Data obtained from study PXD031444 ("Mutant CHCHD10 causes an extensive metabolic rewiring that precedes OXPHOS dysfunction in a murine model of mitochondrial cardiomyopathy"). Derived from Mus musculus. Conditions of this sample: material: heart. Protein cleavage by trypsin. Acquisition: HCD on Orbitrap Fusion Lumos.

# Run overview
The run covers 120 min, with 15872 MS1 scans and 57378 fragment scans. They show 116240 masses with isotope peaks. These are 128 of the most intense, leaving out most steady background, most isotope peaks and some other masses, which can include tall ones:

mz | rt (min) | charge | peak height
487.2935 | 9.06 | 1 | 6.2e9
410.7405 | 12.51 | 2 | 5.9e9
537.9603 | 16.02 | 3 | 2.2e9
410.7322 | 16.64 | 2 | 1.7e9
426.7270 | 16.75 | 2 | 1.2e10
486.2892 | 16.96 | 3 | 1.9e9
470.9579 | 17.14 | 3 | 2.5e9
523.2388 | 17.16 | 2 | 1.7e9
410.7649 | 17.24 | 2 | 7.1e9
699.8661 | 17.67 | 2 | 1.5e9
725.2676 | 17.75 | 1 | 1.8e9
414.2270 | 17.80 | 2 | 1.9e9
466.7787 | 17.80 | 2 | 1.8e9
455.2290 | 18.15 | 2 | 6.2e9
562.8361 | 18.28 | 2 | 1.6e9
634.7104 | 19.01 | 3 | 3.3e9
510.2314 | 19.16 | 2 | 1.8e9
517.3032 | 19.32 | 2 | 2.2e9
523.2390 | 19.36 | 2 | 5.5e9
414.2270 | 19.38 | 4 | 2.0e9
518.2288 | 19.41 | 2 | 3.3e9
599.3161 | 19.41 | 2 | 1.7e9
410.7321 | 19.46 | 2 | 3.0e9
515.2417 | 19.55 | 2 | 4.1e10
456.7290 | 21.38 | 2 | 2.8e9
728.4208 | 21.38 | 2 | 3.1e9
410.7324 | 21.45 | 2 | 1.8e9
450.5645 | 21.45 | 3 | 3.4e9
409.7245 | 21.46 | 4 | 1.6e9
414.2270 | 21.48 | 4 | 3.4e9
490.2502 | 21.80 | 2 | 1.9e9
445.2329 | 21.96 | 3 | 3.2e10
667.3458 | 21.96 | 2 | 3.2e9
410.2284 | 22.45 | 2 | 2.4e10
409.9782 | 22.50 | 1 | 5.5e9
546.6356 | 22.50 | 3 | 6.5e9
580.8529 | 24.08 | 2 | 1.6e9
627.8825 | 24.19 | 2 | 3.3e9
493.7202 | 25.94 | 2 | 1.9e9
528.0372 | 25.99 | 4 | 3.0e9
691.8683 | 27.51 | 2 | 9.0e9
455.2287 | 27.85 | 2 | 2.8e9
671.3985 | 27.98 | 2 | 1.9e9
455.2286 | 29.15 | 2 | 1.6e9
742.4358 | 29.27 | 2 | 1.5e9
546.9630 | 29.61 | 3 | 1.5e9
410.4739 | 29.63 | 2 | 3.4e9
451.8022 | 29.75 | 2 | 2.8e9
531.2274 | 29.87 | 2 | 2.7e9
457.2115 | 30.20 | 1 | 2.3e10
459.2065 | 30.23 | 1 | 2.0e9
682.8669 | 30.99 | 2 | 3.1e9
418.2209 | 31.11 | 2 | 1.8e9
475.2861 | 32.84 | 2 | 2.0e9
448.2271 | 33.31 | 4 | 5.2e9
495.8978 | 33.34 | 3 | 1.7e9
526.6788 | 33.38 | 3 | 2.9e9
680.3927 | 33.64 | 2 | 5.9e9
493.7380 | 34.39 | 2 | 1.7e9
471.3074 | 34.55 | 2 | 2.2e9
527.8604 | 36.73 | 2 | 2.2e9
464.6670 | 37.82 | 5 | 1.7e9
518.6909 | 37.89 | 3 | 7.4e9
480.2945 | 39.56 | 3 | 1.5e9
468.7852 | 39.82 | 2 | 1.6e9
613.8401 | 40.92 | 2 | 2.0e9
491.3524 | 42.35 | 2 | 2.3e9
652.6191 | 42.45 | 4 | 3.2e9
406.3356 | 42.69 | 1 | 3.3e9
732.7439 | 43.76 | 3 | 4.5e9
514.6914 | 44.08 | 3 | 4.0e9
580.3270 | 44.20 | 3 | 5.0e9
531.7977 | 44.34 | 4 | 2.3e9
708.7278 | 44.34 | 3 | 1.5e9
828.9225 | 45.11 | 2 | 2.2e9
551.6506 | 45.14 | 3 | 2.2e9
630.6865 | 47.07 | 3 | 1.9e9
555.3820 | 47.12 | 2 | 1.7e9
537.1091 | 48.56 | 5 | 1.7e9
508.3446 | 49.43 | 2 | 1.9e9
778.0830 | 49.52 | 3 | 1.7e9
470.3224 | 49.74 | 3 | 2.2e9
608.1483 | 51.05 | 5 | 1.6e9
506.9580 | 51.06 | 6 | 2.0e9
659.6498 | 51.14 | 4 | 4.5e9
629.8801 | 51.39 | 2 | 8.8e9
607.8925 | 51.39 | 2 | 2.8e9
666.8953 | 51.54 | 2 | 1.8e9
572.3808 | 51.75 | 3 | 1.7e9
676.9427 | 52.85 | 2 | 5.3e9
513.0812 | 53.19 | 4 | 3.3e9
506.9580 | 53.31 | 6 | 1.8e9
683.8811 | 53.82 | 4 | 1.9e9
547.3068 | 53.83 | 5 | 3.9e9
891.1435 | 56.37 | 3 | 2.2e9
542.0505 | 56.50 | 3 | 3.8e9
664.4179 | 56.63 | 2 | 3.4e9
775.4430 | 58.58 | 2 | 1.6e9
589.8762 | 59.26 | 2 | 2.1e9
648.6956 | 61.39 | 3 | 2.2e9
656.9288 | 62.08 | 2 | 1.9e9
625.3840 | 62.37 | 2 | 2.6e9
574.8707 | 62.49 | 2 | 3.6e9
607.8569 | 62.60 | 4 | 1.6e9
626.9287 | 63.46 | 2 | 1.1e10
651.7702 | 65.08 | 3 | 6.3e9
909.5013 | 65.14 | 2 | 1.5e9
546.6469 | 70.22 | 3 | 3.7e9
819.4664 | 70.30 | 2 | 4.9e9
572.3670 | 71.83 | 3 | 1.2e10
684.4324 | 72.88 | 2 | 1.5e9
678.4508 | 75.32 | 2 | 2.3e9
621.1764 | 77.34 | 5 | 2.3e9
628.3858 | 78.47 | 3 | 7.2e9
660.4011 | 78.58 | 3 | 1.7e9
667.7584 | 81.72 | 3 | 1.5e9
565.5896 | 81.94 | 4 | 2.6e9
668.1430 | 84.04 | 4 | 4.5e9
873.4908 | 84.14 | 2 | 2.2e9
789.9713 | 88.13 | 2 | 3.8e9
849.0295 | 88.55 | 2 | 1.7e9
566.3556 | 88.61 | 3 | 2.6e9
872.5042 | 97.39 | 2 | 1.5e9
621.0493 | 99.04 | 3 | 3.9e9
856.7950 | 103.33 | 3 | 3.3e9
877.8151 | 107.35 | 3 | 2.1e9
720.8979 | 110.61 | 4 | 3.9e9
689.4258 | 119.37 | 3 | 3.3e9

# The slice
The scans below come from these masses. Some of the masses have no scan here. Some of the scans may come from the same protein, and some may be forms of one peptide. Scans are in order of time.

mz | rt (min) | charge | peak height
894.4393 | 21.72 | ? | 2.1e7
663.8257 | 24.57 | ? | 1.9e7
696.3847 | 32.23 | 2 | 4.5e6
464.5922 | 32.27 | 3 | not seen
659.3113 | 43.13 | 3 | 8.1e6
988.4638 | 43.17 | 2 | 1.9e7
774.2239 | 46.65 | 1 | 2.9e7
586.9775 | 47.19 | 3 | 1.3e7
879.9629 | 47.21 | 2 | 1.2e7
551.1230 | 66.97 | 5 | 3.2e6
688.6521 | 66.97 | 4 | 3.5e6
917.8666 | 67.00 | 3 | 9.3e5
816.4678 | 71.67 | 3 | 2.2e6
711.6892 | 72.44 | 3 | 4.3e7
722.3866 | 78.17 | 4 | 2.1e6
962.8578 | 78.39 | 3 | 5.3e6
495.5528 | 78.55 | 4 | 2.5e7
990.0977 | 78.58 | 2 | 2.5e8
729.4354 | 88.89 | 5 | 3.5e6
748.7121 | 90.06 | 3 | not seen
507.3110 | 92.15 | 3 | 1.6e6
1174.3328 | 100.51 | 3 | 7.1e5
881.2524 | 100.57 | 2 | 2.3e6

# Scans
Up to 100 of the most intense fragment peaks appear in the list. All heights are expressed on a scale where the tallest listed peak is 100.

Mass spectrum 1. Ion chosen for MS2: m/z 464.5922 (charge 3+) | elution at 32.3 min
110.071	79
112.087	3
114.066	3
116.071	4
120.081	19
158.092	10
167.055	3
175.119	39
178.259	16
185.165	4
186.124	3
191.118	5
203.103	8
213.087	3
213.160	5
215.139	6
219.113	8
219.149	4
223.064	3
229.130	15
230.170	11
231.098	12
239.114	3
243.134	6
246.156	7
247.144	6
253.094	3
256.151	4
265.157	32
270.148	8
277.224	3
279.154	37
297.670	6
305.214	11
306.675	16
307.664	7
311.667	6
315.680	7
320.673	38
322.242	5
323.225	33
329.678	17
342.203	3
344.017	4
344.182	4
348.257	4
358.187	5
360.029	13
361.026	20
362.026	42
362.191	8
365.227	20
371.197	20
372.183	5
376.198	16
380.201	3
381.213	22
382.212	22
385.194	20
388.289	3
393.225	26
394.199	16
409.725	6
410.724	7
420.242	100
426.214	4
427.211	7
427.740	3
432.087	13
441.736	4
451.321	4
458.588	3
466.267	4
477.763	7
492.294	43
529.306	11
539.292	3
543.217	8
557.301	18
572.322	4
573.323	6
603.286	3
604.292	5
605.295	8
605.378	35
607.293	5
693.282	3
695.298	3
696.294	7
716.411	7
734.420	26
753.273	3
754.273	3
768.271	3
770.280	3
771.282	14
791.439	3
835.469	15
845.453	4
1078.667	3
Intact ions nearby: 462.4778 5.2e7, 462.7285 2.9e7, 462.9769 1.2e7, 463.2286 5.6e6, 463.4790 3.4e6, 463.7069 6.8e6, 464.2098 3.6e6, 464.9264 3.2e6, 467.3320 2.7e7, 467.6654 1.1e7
Peak assignments: y1 (175.12), y2 (246.16), y3 (393.23), y4 (492.29), y5 (605.38), y6 (734.42), y7 (835.47), b1 (420.24), b2 (557.30), b2++ (279.15), b3++ (329.68), b4++ (394.20), y1-NH3 (158.09), y2-NH3 (229.13), y3-NH3 (376.20), y6-H2O (716.41), y7-NH3++ (409.73), y8-H2O++ (477.76), b2-H2O (539.29), b2-H2O++ (270.15), b3-H2O++ (320.67), b4-H2O++ (385.19), b5-H2O++ (441.74), a2 (529.31), prec-H2O+++ (458.59), int(IV-CO) (185.17), int(FA-CO) (191.12), int(TE-CO) (203.10), int(TE-H2O) (213.09), int(IV) (213.16), int(EI-CO) (215.14), int(FA) (219.11), int(VF-CO) (219.15), int(TE) (231.10), int(HT) (239.11), int(EI) (243.13), int(VF) (247.14), int(EIV) (342.20), int(TEI) (344.18), imm(H) (110.07), imm(R-NH3) (112.09), imm(F) (120.08), cleaved tag (305.21)
Match: (+304.21)-DHTEIVFAR (confidence 99%)
From: Sodium/potassium-transporting ATPase subunit alpha-2 (Atp1a2, Q6PIE5)

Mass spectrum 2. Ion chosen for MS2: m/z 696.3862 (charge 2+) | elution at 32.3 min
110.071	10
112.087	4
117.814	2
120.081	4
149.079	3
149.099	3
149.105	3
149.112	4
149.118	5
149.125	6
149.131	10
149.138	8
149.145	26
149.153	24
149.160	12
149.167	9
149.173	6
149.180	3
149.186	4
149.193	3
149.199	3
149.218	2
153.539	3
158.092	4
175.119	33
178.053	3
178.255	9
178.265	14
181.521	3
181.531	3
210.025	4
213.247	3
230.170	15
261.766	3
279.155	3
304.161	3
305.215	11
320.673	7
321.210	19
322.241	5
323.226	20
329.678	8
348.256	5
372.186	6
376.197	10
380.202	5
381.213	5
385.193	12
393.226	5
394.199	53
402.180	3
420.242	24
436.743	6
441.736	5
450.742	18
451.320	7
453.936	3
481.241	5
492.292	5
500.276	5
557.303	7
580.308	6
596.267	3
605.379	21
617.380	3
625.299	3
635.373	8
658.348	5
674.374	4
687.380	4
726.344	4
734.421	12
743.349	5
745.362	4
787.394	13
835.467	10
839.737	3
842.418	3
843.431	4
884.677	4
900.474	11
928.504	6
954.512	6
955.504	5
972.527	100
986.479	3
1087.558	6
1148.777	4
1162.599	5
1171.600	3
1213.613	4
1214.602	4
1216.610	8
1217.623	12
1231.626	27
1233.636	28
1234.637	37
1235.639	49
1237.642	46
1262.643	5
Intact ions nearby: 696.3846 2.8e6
Same neutral mass as scan 1, in a different charge state and at about the same time. The peaks in common include that scan's b2, b4++, y1, y3, y4, y5, y6 and y7.
Peak assignments: y1 (175.12), y3 (393.23), y4 (492.29), y5 (605.38), y6 (734.42), y7 (835.47), y8 (972.53), b1 (420.24), b2 (557.30), b3 (658.35), b4 (787.39), b4++ (394.20), b5 (900.47), b5++ (450.74), b6++ (500.28), y1-NH3 (158.09), y3-NH3 (376.20), y8-H2O (954.51), y8-NH3 (955.50), b4-H2O++ (385.19), b5-H2O++ (441.74), prec-H2O++ (687.38), int(HTEI) (481.24), imm(H) (110.07), imm(R-NH3) (112.09), imm(F) (120.08), cleaved tag (305.22)
Match: (+304.21)-DHTEIVFAR (confidence 99%)
From: Sodium/potassium-transporting ATPase subunit alpha-2 (Atp1a2, Q6PIE5)

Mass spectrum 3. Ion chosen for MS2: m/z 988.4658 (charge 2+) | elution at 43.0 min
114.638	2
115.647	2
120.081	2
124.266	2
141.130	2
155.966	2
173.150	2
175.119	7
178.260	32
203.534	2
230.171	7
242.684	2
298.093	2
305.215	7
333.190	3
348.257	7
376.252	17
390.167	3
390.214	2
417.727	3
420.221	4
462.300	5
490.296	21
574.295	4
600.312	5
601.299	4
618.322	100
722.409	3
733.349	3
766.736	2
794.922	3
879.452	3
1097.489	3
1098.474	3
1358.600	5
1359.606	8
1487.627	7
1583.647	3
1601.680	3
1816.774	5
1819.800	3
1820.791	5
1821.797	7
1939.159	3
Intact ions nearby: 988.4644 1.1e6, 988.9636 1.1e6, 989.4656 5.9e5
Peak assignments: y1 (175.12), y3 (333.19), y4 (420.22), y6 (618.32), y7 (733.35), b1 (376.25), b2 (490.30), b5 (879.45), b9 (1358.60), y6-H2O (600.31), y6-NH3 (601.30), y14-NH3 (1583.65), a1 (348.26), a2 (462.30), int(PYE) (390.17), imm(F) (120.08), cleaved tag (305.22)
Match: (+304.21)-ANPYEC(+57.02)GFDPTSSAR (confidence 99%)
From: NADH-ubiquinone oxidoreductase chain 3 (mt-Nd3, P03899)

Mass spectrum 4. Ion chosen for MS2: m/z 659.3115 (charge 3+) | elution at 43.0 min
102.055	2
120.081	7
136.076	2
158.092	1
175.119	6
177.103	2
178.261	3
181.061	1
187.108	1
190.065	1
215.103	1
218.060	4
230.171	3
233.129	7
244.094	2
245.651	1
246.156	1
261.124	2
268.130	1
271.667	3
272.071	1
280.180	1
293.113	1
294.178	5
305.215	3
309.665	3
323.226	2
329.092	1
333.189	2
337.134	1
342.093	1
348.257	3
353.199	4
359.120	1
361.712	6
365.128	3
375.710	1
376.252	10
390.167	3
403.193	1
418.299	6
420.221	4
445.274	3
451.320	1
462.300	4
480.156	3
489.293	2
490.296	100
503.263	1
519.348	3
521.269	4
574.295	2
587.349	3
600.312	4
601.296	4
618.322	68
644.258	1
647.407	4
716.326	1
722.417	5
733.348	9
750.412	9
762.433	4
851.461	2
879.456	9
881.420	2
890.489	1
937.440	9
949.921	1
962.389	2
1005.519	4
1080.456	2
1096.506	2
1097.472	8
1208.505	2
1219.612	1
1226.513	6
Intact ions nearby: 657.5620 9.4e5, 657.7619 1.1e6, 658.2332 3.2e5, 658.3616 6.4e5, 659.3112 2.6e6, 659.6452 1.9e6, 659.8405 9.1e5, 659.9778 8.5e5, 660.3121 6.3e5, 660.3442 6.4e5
Same neutral mass as scan 3, in a different charge state and at about the same time. The peaks in common include that scan's b1, b2, b5, y1, y3, y4, y6 and y7.
Peak assignments: y1 (175.12), y2 (246.16), y3 (333.19), y4 (420.22), y5 (521.27), y6 (618.32), y6++ (309.67), y7 (733.35), y9 (937.44), y10 (1097.47), y11 (1226.51), b1 (376.25), b2 (490.30), b3 (587.35), b4 (750.41), b5 (879.46), b7 (1096.51), y1-NH3 (158.09), y4-NH3 (403.19), y5-H2O (503.26), y6-H2O (600.31), y6-NH3 (601.30), y7-NH3 (716.33), y11-H2O (1208.51), a1 (348.26), a2 (462.30), a4 (722.42), a5 (851.46), int(C(+57.02)G-CO) (190.07), int(C(+57.02)G) (218.06), int(PY-CO) (233.13), int(PY) (261.12), int(YE) (293.11), int(C(+57.02)GF) (365.13), int(PYE) (390.17), int(C(+57.02)GFD) (480.16), imm(E) (102.06), imm(F) (120.08), imm(Y) (136.08), cleaved tag (305.22)
Match: (+304.21)-ANPYEC(+57.02)GFDPTSSAR (confidence 99%)
From: NADH-ubiquinone oxidoreductase chain 3 (mt-Nd3, P03899)

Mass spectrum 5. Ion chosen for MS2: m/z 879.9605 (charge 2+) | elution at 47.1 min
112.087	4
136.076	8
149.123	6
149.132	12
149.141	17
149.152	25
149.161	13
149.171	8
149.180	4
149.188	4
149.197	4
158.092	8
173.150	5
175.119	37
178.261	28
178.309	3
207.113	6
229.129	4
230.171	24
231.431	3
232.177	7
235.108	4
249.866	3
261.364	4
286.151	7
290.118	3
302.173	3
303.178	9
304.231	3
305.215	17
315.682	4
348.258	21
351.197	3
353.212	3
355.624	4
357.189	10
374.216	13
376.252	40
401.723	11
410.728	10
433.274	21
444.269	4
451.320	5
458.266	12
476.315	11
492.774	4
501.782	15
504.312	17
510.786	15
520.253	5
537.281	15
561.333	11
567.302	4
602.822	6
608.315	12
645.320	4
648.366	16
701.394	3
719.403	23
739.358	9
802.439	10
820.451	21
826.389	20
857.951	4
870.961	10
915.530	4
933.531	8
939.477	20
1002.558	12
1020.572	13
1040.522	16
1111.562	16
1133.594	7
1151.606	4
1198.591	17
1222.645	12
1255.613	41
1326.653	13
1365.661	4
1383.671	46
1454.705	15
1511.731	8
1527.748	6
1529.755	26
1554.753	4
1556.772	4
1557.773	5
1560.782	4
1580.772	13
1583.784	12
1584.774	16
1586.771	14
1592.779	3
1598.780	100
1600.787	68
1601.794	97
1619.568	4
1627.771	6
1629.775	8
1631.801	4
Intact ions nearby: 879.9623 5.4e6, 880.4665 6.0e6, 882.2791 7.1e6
Peak assignments: y1 (175.12), y3 (303.18), y4 (374.22), y5 (537.28), y6 (608.32), y7 (739.36), y8 (826.39), y9 (939.48), y10 (1040.52), y11 (1111.56), y12 (1198.59), y13 (1255.61), y14 (1326.65), y15 (1383.67), b1 (376.25), b2 (433.27), b3 (504.31), b4 (561.33), b5 (648.37), b6 (719.40), b7 (820.45), b8 (933.53), b9 (1020.57), b10 (1151.61), b11 (1222.65), y1-NH3 (158.09), y2-NH3 (229.13), y3-NH3 (286.15), y4-NH3 (357.19), y5-NH3 (520.25), y15-H2O (1365.66), b6-H2O (701.39), b7-H2O (802.44), b8-H2O (915.53), b9-H2O (1002.56), b10-H2O (1133.59), a1 (348.26), a3 (476.32), prec-H2O++ (870.96), int(AY-CO) (207.11), int(AY) (235.11), int(SMA) (290.12), int(TLS) (302.17), imm(R-NH3) (112.09), imm(Y) (136.08), cleaved tag (305.22)
Match: (+304.21)-AGAGSATLSMAYAGAR (confidence 99%)
From: Malate dehydrogenase, mitochondrial (Mdh2, P08249)

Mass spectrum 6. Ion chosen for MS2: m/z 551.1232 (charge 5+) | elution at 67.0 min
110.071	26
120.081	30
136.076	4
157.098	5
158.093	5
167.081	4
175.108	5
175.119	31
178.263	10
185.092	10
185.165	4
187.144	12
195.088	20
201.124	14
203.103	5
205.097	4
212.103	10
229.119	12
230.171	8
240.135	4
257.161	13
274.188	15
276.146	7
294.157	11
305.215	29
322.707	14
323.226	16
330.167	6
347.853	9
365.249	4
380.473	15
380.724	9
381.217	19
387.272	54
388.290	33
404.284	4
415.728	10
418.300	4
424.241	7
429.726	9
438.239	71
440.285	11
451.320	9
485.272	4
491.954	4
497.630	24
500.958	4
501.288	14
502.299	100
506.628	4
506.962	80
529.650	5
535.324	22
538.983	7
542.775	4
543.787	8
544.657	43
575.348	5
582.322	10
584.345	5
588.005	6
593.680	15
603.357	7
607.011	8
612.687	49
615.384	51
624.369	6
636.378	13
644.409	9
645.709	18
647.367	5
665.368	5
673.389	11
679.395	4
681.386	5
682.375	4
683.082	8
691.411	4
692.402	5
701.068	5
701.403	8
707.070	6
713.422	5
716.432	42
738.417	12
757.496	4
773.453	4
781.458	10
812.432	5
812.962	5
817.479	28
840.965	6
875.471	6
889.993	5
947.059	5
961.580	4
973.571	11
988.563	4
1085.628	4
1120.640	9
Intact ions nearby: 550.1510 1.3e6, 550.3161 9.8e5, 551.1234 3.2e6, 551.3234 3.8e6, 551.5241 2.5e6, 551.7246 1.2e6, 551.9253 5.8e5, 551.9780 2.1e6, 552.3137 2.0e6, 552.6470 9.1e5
Peak assignments: y1 (175.12), y2 (274.19), y3 (387.27), y4 (502.30), y5 (615.38), y6 (716.43), y7 (817.48), y9 (973.57), y10 (1120.64), b4++ (381.22), b5 (875.47), b5++ (438.24), b7++ (543.79), b8+++ (506.96), b9+++ (544.66), b10+++ (593.68), b11+++ (612.69), b12+++ (645.71), b13+++ (679.40), y1-NH3 (158.09), y2-NH3 (257.16), y4-NH3 (485.27), b5-NH3++ (429.73), int(GV) (157.10), int(TT-CO) (175.11), int(TT-H2O) (185.09), int(VT) (201.12), int(TT) (203.10), int(FG) (205.10), int(NP) (212.10), int(LD) (229.12), int(TLD) (330.17), int(PNK(+304.21)) (644.41), int(PNK(+304.21)IFG) (961.58), imm(H) (110.07), imm(F) (120.08), imm(Y) (136.08), cleaved tag (305.22)
Match: (+304.21)-HGVYNPNK(+304.21)IFGVTTLDIVR (confidence 99%)
From: Malate dehydrogenase, mitochondrial (Mdh2, P08249)

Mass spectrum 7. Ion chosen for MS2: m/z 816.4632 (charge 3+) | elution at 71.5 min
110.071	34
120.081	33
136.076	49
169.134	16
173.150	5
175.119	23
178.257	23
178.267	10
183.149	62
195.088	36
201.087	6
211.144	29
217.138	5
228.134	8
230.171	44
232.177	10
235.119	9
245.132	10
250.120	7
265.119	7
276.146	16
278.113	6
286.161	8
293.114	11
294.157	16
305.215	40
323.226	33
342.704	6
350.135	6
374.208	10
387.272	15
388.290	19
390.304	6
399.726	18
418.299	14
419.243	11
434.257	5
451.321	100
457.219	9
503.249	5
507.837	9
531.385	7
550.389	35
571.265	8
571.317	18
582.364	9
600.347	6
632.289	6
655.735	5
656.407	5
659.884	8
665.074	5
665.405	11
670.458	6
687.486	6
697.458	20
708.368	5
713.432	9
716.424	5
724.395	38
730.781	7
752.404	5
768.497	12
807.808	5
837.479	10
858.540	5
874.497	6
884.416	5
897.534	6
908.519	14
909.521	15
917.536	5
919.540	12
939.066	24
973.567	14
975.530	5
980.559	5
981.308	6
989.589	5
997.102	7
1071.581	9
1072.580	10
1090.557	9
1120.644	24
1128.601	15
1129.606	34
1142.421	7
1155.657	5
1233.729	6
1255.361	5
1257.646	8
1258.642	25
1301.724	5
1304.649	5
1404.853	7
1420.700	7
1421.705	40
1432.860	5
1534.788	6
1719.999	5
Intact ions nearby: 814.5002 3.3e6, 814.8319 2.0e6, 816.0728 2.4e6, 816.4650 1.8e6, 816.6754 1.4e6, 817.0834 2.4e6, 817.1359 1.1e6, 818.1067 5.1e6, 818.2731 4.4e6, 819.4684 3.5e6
Compared with scan 6, this peptide measures about 304.21 Da lighter. Shared peaks include that scan's y1, y3, y6, y9 and y10. Shifted by that mass: that scan's b5 to 571.27.
Peak assignments: y1 (175.12), y3 (387.27), y6 (716.42), y9 (973.57), y10 (1120.64), y11 (1233.73), y14++ (939.07), y18++ (1155.66), b2 (195.09), b3 (294.16), b4 (457.22), b5 (571.27), b3-H2O (276.15), b18-NH3++ (1128.60), imm(H) (110.07), imm(F) (120.08), imm(Y) (136.08), cleaved tag (305.22)
Match: HGVYNPNK(+304.21)IFGVTTLDIVR (confidence 99%)
From: Malate dehydrogenase, mitochondrial (Mdh2, P08249)

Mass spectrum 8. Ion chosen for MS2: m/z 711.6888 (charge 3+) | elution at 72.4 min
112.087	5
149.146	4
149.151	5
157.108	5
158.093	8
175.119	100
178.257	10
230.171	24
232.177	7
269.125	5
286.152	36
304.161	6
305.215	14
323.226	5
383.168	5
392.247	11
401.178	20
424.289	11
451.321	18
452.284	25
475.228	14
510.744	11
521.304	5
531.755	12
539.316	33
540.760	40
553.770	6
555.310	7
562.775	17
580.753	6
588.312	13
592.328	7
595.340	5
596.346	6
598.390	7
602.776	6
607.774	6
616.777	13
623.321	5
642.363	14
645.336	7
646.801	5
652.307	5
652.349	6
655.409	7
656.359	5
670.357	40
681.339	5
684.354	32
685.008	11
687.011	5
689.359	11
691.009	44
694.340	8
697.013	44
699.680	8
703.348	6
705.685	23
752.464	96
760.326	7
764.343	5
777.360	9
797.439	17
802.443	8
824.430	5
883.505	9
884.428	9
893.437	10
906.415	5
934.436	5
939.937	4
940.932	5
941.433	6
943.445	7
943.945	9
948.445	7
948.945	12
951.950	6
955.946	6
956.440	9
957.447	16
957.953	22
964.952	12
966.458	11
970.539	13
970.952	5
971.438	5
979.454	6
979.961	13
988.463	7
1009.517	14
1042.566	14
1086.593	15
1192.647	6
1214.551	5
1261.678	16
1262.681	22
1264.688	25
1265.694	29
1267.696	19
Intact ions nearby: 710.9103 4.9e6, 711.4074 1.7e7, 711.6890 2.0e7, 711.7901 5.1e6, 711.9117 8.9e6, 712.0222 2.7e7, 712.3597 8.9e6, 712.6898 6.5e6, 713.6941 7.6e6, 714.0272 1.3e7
Peak assignments: no assignments
Match: none found
Seems to contain ions of: (+304.21)-FSMPGFK(+304.21), charge 2, m/z 711.41; its peaks: y1 (451.32), b2 (539.32), y2 (598.39), y3 (655.41), b3 (670.36), y4 (752.46), b5 (824.43), y5 (883.51), y6 (970.54)

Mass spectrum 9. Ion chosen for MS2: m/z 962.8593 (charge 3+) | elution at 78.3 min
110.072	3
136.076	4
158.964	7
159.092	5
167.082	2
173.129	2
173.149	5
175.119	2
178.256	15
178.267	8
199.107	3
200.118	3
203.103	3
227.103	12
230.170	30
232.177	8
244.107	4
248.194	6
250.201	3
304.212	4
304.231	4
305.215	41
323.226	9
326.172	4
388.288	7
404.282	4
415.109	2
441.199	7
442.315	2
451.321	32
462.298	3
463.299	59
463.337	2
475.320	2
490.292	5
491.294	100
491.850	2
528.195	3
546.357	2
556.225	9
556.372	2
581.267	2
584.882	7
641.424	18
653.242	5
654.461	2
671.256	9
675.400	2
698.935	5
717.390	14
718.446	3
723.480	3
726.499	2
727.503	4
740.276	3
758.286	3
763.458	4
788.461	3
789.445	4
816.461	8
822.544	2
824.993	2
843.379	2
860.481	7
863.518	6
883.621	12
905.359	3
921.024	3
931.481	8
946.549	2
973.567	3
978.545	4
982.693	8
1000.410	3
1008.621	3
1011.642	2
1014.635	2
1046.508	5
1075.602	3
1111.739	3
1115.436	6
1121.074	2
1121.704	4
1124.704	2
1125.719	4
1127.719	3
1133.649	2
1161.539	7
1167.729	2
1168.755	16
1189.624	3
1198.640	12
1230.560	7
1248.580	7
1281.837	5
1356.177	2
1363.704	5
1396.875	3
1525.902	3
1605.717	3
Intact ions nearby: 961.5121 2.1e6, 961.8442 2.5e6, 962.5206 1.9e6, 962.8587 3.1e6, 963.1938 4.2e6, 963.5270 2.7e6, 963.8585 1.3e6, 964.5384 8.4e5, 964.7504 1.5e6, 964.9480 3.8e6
Peak assignments: y1 (451.32), y2 (883.62), y2++ (442.32), y3 (982.69), y3++ (491.85), y4 (1111.74), y4++ (556.37), y5 (1168.76), y5++ (584.88), y6 (1281.84), y6++ (641.42), y7 (1396.88), y7++ (698.94), y8 (1525.90), y8++ (763.46), y10++ (863.52), y11++ (921.02), y12++ (978.55), y16++ (1198.64), b1 (491.29), b3 (717.39), b4 (816.46), b5 (931.48), b6 (1046.51), b7 (1161.54), b8 (1248.58), b11 (1605.72), y16-H2O++ (1189.62), b8-H2O (1230.56), a1 (463.30), a4 (788.46), int(PE-CO) (199.11), int(PE) (227.10), int(PEV) (326.17), int(PEVD) (441.20), int(PEVDD) (556.23), int(PEVDDD) (671.26), int(GEVK(+304.21)) (718.45), imm(W) (159.09), cleaved tag (305.22)
Match: (+304.21)-WPEVDDDSIEDLGEVK(+304.21)K(+304.21) (confidence 99%)
From: Density-regulated protein (Denr, Q9CQJ6)

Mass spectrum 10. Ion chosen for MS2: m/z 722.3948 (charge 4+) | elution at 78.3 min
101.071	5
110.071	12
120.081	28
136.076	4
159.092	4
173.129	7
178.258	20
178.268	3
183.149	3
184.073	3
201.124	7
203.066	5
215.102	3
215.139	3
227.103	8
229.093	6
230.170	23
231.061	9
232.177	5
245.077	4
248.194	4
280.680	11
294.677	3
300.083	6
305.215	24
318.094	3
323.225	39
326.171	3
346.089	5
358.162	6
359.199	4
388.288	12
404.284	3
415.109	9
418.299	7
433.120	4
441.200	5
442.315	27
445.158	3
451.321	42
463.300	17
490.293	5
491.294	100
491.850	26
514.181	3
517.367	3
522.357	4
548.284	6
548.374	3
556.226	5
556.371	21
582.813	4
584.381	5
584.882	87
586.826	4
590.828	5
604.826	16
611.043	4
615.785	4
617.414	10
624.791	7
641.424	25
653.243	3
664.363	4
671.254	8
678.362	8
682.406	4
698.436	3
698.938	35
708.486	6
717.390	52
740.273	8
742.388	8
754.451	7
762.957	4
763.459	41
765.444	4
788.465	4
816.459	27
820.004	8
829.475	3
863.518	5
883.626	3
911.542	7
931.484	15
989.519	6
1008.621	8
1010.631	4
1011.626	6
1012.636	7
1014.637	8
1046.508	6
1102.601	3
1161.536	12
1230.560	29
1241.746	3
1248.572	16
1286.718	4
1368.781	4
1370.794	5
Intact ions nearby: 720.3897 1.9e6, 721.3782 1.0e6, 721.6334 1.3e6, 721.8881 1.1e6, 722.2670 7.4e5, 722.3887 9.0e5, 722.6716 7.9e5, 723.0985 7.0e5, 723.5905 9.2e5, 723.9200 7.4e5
The same neutral mass as scan 9, at another charge and at about the same time. The peaks in common include that scan's y2++, y3++, y4++, y5++, y6++, y7++, y8++ and y10++.
Peak assignments: y1 (451.32), y2 (883.63), y2++ (442.32), y3++ (491.85), y4++ (556.37), y5++ (584.88), y6++ (641.42), y7++ (698.94), y8++ (763.46), y9++ (820.00), y10++ (863.52), b1 (491.29), b3 (717.39), b4 (816.46), b5 (931.48), b6 (1046.51), b7 (1161.54), b8 (1248.57), y8-H2O++ (754.45), b8-H2O (1230.56), a1 (463.30), a4 (788.47), int(SI-CO) (173.13), int(SI) (201.12), int(DS) (203.07), int(VD) (215.10), int(PE) (227.10), int(DD) (231.06), int(ED) (245.08), int(DDS-H2O) (300.08), int(DDS) (318.09), int(PEV) (326.17), int(DDD) (346.09), int(IED) (358.16), int(DDDS) (433.12), int(PEVD) (441.20), int(VDDD) (445.16), int(PEVDD) (556.23), int(PEVDDD) (671.25), imm(W) (159.09), cleaved tag (305.22)
Match: (+304.21)-WPEVDDDSIEDLGEVK(+304.21)K(+304.21) (confidence 99%)
From: Density-regulated protein (Denr, Q9CQJ6)

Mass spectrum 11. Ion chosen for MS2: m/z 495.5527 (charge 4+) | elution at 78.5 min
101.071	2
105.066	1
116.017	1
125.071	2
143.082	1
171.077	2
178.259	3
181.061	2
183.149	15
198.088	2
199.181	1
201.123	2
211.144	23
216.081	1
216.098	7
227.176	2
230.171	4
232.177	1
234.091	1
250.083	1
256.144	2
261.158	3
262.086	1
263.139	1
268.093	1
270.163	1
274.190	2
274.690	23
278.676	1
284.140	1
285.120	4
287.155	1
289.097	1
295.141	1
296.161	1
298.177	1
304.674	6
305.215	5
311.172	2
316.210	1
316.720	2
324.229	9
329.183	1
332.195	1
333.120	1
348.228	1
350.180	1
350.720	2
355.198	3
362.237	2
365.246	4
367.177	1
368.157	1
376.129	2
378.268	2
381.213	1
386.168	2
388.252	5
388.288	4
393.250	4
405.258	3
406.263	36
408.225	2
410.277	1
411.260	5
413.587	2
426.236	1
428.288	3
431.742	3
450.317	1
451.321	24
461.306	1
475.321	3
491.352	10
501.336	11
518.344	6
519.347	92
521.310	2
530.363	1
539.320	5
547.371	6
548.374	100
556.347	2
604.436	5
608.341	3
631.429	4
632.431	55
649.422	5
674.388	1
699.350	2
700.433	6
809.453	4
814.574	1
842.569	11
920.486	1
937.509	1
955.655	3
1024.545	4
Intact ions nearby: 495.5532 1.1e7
Peak assignments: y1 (451.32), y2 (548.37), y2++ (274.69), y3 (649.42), y4 (809.45), y5 (937.51), y6 (1024.55), y9++ (674.39), b1 (406.26), b2 (519.35), b3 (632.43), b5 (842.57), b6 (955.66), y2-H2O (530.36), y3-H2O++ (316.21), y5-NH3 (920.49), b2-H2O (501.34), a1 (378.27), a2 (491.35), a3 (604.44), a5 (814.57), int(IP-CO) (183.15), int(SQ-H2O) (198.09), int(II-CO) (199.18), int(IS) (201.12), int(IP) (211.14), int(SQ) (216.10), int(II) (227.18), int(C(+57.02)T-CO) (234.09), int(C(+57.02)T) (262.09), int(QC(+57.02)) (289.10), int(ISQ-H2O) (311.17), int(IIP) (324.23), int(ISQ) (329.18), int(SQC(+57.02)) (376.13), int(PLIS) (411.26), int(PLISQ) (539.32), int(PLISQC(+57.02)) (699.35), imm(Q) (101.07), cleaved tag (305.22)
Match: (+304.21)-TIIPLISQC(+57.02)TPK(+304.21) (confidence 99%)
From: Malate dehydrogenase, mitochondrial (Mdh2, P08249)

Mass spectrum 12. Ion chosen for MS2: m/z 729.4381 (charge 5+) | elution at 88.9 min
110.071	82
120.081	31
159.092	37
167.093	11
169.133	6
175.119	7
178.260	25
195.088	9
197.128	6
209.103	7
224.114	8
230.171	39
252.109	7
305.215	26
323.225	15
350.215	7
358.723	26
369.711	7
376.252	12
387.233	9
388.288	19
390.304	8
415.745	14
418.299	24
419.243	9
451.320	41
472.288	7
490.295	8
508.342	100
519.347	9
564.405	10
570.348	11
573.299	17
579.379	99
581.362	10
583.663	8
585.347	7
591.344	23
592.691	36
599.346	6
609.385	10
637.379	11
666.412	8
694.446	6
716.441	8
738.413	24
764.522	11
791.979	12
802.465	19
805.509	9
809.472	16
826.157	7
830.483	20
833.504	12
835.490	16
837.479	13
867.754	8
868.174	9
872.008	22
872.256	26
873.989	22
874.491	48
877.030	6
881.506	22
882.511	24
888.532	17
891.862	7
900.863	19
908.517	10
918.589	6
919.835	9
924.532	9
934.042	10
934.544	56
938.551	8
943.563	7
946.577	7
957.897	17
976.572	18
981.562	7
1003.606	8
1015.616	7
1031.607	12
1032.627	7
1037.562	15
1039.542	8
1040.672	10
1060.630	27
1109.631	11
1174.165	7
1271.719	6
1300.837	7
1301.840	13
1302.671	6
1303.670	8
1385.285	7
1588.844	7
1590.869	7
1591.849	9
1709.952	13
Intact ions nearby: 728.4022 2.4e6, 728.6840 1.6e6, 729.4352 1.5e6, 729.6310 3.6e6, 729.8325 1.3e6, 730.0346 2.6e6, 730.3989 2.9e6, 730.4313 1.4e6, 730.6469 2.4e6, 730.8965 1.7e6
Peak assignments: y1 (451.32), y2 (508.34), y3 (579.38), y4 (716.44), y4++ (358.72), y5++ (387.23), y6 (830.48), y6++ (415.75), y7 (943.56), y7++ (472.29), y9++ (570.35), y15++ (888.53), y15+++ (592.69), b1 (376.25), b2 (490.30), b3 (591.34), b4 (738.41), b5 (837.48), b6 (908.52), b7 (1037.56), b9++ (791.98), b11++ (877.03), b12++ (934.54), b17+++ (802.47), b18+++ (835.49), b20+++ (900.86), b21+++ (938.55), b23+++ (976.57), int(GH-CO) (167.09), int(VP-CO) (169.13), int(GH) (195.09), int(VP) (197.13), int(HA) (209.10), int(GGH) (252.11), int(PARVNV) (637.38), imm(H) (110.07), imm(F) (120.08), cleaved tag (305.22)
Match: (+304.21)-ANTFVAELK(+304.21)GLDPARVNVPVIGGHAGK(+304.21) (confidence 90%)
From: Malate dehydrogenase, mitochondrial (Mdh2, P08249)

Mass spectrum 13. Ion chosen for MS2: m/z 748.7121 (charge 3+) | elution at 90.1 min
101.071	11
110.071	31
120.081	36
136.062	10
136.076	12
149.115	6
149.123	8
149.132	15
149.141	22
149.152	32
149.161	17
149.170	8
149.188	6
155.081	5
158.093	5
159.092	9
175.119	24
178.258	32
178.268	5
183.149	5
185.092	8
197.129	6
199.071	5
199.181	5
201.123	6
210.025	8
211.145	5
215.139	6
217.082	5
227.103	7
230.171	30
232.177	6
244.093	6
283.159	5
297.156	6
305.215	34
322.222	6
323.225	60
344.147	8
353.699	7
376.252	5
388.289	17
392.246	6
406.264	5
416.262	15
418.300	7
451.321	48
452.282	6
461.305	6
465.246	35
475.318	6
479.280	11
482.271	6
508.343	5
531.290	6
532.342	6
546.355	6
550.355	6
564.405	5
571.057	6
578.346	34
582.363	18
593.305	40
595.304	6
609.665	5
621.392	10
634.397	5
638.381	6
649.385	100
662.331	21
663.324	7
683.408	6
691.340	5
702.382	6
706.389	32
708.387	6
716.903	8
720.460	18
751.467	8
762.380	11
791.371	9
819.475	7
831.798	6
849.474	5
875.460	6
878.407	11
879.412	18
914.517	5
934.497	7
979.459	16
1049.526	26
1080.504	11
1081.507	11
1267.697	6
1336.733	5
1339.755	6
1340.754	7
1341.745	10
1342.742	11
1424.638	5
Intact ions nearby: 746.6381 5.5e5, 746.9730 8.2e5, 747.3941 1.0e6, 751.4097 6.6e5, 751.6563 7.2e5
Peak assignments: y1 (175.12), y3 (416.26), y4 (531.29), y5 (662.33), y6 (791.37), y7 (878.41), y8 (979.46), y9 (1080.50), b1 (465.25), b2 (593.31), b3 (706.39), b4 (819.48), b5 (934.50), b6 (1049.53), y1-NH3 (158.09), int(LDD) (344.15), imm(Q) (101.07), cleaved tag (305.22), y7 iso1 (879.41), y9 iso1 (1081.51)
Match: (+304.21)-C(+57.02)QLLDDLTTSEMDQLR isolated at M+2 (confidence 99%)
From: Ubiquitin carboxyl-terminal hydrolase 24 (Usp24, B1AY13)

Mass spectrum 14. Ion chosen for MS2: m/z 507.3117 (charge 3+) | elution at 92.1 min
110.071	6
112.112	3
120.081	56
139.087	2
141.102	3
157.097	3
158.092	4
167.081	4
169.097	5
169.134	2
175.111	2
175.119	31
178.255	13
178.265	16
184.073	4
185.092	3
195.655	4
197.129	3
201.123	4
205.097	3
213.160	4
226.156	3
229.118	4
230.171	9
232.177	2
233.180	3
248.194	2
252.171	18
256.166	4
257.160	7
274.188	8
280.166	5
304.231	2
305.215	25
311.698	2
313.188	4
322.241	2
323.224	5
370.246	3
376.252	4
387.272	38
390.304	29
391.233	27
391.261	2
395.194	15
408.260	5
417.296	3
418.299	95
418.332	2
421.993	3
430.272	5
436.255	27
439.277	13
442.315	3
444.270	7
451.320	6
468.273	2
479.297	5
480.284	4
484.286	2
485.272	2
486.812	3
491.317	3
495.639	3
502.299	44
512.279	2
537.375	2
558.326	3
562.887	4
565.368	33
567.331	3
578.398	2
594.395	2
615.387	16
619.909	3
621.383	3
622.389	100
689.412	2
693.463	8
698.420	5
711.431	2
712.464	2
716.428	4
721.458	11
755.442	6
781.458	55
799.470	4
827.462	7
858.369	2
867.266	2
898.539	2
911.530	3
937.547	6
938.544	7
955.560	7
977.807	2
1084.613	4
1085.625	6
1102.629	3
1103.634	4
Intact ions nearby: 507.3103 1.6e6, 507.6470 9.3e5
Against scan 7, this peptide measures about 927.45 Da lighter. Shared peaks include that scan's y1, y3 and y6.
Peak assignments: y1 (175.12), y2 (274.19), y3 (387.27), y4 (502.30), y5 (615.39), y6 (716.43), y7 (799.47), y8 (898.54), y9 (955.56), y10 (1102.63), b1 (418.30), b2 (565.37), b3 (622.39), b4 (721.46), y1-NH3 (158.09), y2-NH3 (257.16), y3-NH3 (370.25), y4-H2O (484.29), y4-NH3 (485.27), y6-H2O (698.42), y7-H2O (781.46), y7-H2O++ (391.23), y9-H2O (937.55), y10-H2O (1084.61), a1 (390.30), a2 (537.38), a3 (594.40), a4 (693.46), int(GV) (157.10), int(T(-18.01)T-H2O) (167.08), int(T(-18.01)T) (185.09), int(LD-CO) (201.12), int(FG) (205.10), int(IV) (213.16), int(LD) (229.12), imm(F) (120.08), cleaved tag (305.22), y9-H2O iso1 (938.54), y10 iso1 (1103.63)
Match: (+304.21)-IFGVT(-18.01)TLDIVR (confidence 75%) or (+304.21)-IFGVTT(-18.01)LDIVR (confidence 15%)
These differ only in where the modification sits.
From: Malate dehydrogenase, mitochondrial (Mdh2, P08249)

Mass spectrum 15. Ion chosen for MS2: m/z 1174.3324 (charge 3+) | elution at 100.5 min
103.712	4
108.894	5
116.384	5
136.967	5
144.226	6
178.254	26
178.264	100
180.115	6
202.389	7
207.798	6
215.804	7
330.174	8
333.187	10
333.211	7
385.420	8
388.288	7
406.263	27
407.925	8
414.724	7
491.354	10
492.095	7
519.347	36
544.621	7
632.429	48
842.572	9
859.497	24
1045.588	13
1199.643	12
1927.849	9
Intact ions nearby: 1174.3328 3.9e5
Relative to scan 11, this peptide measures about 1541.79 Da heavier. Recurring here: that scan's b1, b2, b3 and b5. Shifted by that mass, divided by the ion's charge: that scan's y2++ to 1045.59 (y16++ here).
Peak assignments: y3 (333.19), y8 (859.50), y11 (1199.64), y16++ (1045.59), b1 (406.26), b2 (519.35), b3 (632.43), b5 (842.57), a2 (491.35)
Match: (+304.21)-TIIPLISQC(+57.02)TPK(+304.21)VDFPQDQLATLTGR (confidence 90%)
From: Malate dehydrogenase, mitochondrial (Mdh2, P08249)

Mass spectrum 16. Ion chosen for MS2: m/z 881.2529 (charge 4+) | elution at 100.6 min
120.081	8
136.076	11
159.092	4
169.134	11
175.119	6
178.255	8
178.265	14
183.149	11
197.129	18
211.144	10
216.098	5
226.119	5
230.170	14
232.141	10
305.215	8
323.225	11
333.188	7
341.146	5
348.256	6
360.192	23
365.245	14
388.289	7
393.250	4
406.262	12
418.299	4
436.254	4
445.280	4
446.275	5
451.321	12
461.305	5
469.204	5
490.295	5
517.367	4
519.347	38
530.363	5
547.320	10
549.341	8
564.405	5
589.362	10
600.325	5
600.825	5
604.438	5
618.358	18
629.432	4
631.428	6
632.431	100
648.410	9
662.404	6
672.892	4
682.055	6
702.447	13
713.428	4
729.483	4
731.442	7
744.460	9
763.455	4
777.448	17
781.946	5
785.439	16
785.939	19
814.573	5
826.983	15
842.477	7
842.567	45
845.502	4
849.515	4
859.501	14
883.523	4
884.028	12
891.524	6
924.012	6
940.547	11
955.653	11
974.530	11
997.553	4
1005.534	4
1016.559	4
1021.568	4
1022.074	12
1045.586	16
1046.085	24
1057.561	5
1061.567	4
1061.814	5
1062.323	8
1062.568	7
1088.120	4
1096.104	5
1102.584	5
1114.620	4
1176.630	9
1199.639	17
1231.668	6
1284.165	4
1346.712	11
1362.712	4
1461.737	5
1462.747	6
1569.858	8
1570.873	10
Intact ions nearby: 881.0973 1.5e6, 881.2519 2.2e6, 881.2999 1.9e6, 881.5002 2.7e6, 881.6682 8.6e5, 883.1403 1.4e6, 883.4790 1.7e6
Peak assignments: y1 (175.12), y2 (232.14), y3 (333.19), y4 (446.28), y5 (547.32), y6 (618.36), y7 (731.44), y8 (859.50), y9 (974.53), y10 (1102.58), y11 (1199.64), y11++ (600.33), y12 (1346.71), y13 (1461.74), y16++ (1045.59), y17++ (1096.10), b1 (406.26), b2 (519.35), b3 (632.43), b4 (729.48), b5 (842.57), b6 (955.65), y7-H2O (713.43), y8-NH3 (842.48), a3 (604.44), a5 (814.57), int(PQD) (341.15), int(PQDQ) (469.20), int(PK(+304.21)V) (629.43), int(PK(+304.21)VD) (744.46), int(PK(+304.21)VDF) (891.52), imm(F) (120.08), cleaved tag (305.22), y11++ iso1 (600.83), y16++ iso1 (1046.09), y13 iso1 (1462.75)
Match: (+304.21)-TIIPLISQC(+57.02)TPK(+304.21)VDFPQDQLATLTGR isolated at M+1 (confidence 98%)
From: Malate dehydrogenase, mitochondrial (Mdh2, P08249)

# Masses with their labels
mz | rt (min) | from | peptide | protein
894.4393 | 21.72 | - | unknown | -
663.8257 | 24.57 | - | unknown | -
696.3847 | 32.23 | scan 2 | (+304.21)-DHTEIVFAR | Atp1a2
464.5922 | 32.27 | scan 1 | (+304.21)-DHTEIVFAR | Atp1a2
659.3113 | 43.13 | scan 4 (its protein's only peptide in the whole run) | (+304.21)-ANPYEC(+57.02)GFDPTSSAR | mt-Nd3 (rests on one peptide)
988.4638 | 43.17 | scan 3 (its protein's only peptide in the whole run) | (+304.21)-ANPYEC(+57.02)GFDPTSSAR | mt-Nd3 (rests on one peptide)
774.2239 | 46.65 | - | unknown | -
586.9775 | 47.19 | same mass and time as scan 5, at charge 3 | (+304.21)-AGAGSATLSMAYAGAR | Mdh2
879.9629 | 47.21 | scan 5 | (+304.21)-AGAGSATLSMAYAGAR | Mdh2
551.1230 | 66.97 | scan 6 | (+304.21)-HGVYNPNK(+304.21)IFGVTTLDIVR | Mdh2
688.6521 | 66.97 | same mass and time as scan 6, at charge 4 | (+304.21)-HGVYNPNK(+304.21)IFGVTTLDIVR | Mdh2
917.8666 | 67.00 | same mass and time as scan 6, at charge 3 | (+304.21)-HGVYNPNK(+304.21)IFGVTTLDIVR | Mdh2
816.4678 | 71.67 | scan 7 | HGVYNPNK(+304.21)IFGVTTLDIVR | Mdh2
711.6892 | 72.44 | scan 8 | unknown | -
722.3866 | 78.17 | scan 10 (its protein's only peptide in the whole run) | (+304.21)-WPEVDDDSIEDLGEVK(+304.21)K(+304.21) | Denr (rests on one peptide)
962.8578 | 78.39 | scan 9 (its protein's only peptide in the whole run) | (+304.21)-WPEVDDDSIEDLGEVK(+304.21)K(+304.21) | Denr (rests on one peptide)
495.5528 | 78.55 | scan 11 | (+304.21)-TIIPLISQC(+57.02)TPK(+304.21) | Mdh2
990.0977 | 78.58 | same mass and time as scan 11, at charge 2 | (+304.21)-TIIPLISQC(+57.02)TPK(+304.21) | Mdh2
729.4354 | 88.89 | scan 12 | (+304.21)-ANTFVAELK(+304.21)GLDPARVNVPVIGGHAGK(+304.21) | Mdh2
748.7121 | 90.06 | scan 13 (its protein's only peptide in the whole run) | (+304.21)-C(+57.02)QLLDDLTTSEMDQLR isolated at M+2 | Usp24 (rests on one peptide)
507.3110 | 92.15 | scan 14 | (+304.21)-IFGVT(-18.01)TLDIVR (site uncertain) | Mdh2
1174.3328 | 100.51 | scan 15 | (+304.21)-TIIPLISQC(+57.02)TPK(+304.21)VDFPQDQLATLTGR | Mdh2
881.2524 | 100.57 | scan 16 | (+304.21)-TIIPLISQC(+57.02)TPK(+304.21)VDFPQDQLATLTGR isolated at M+1 | Mdh2

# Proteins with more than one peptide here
- Scans 5, 6, 7, 11, 12, 14, 15 and 16: 6 peptides of Malate dehydrogenase, mitochondrial (Mdh2, P08249). These scans cover residues 158-229 and 242-257 of its 338 residues.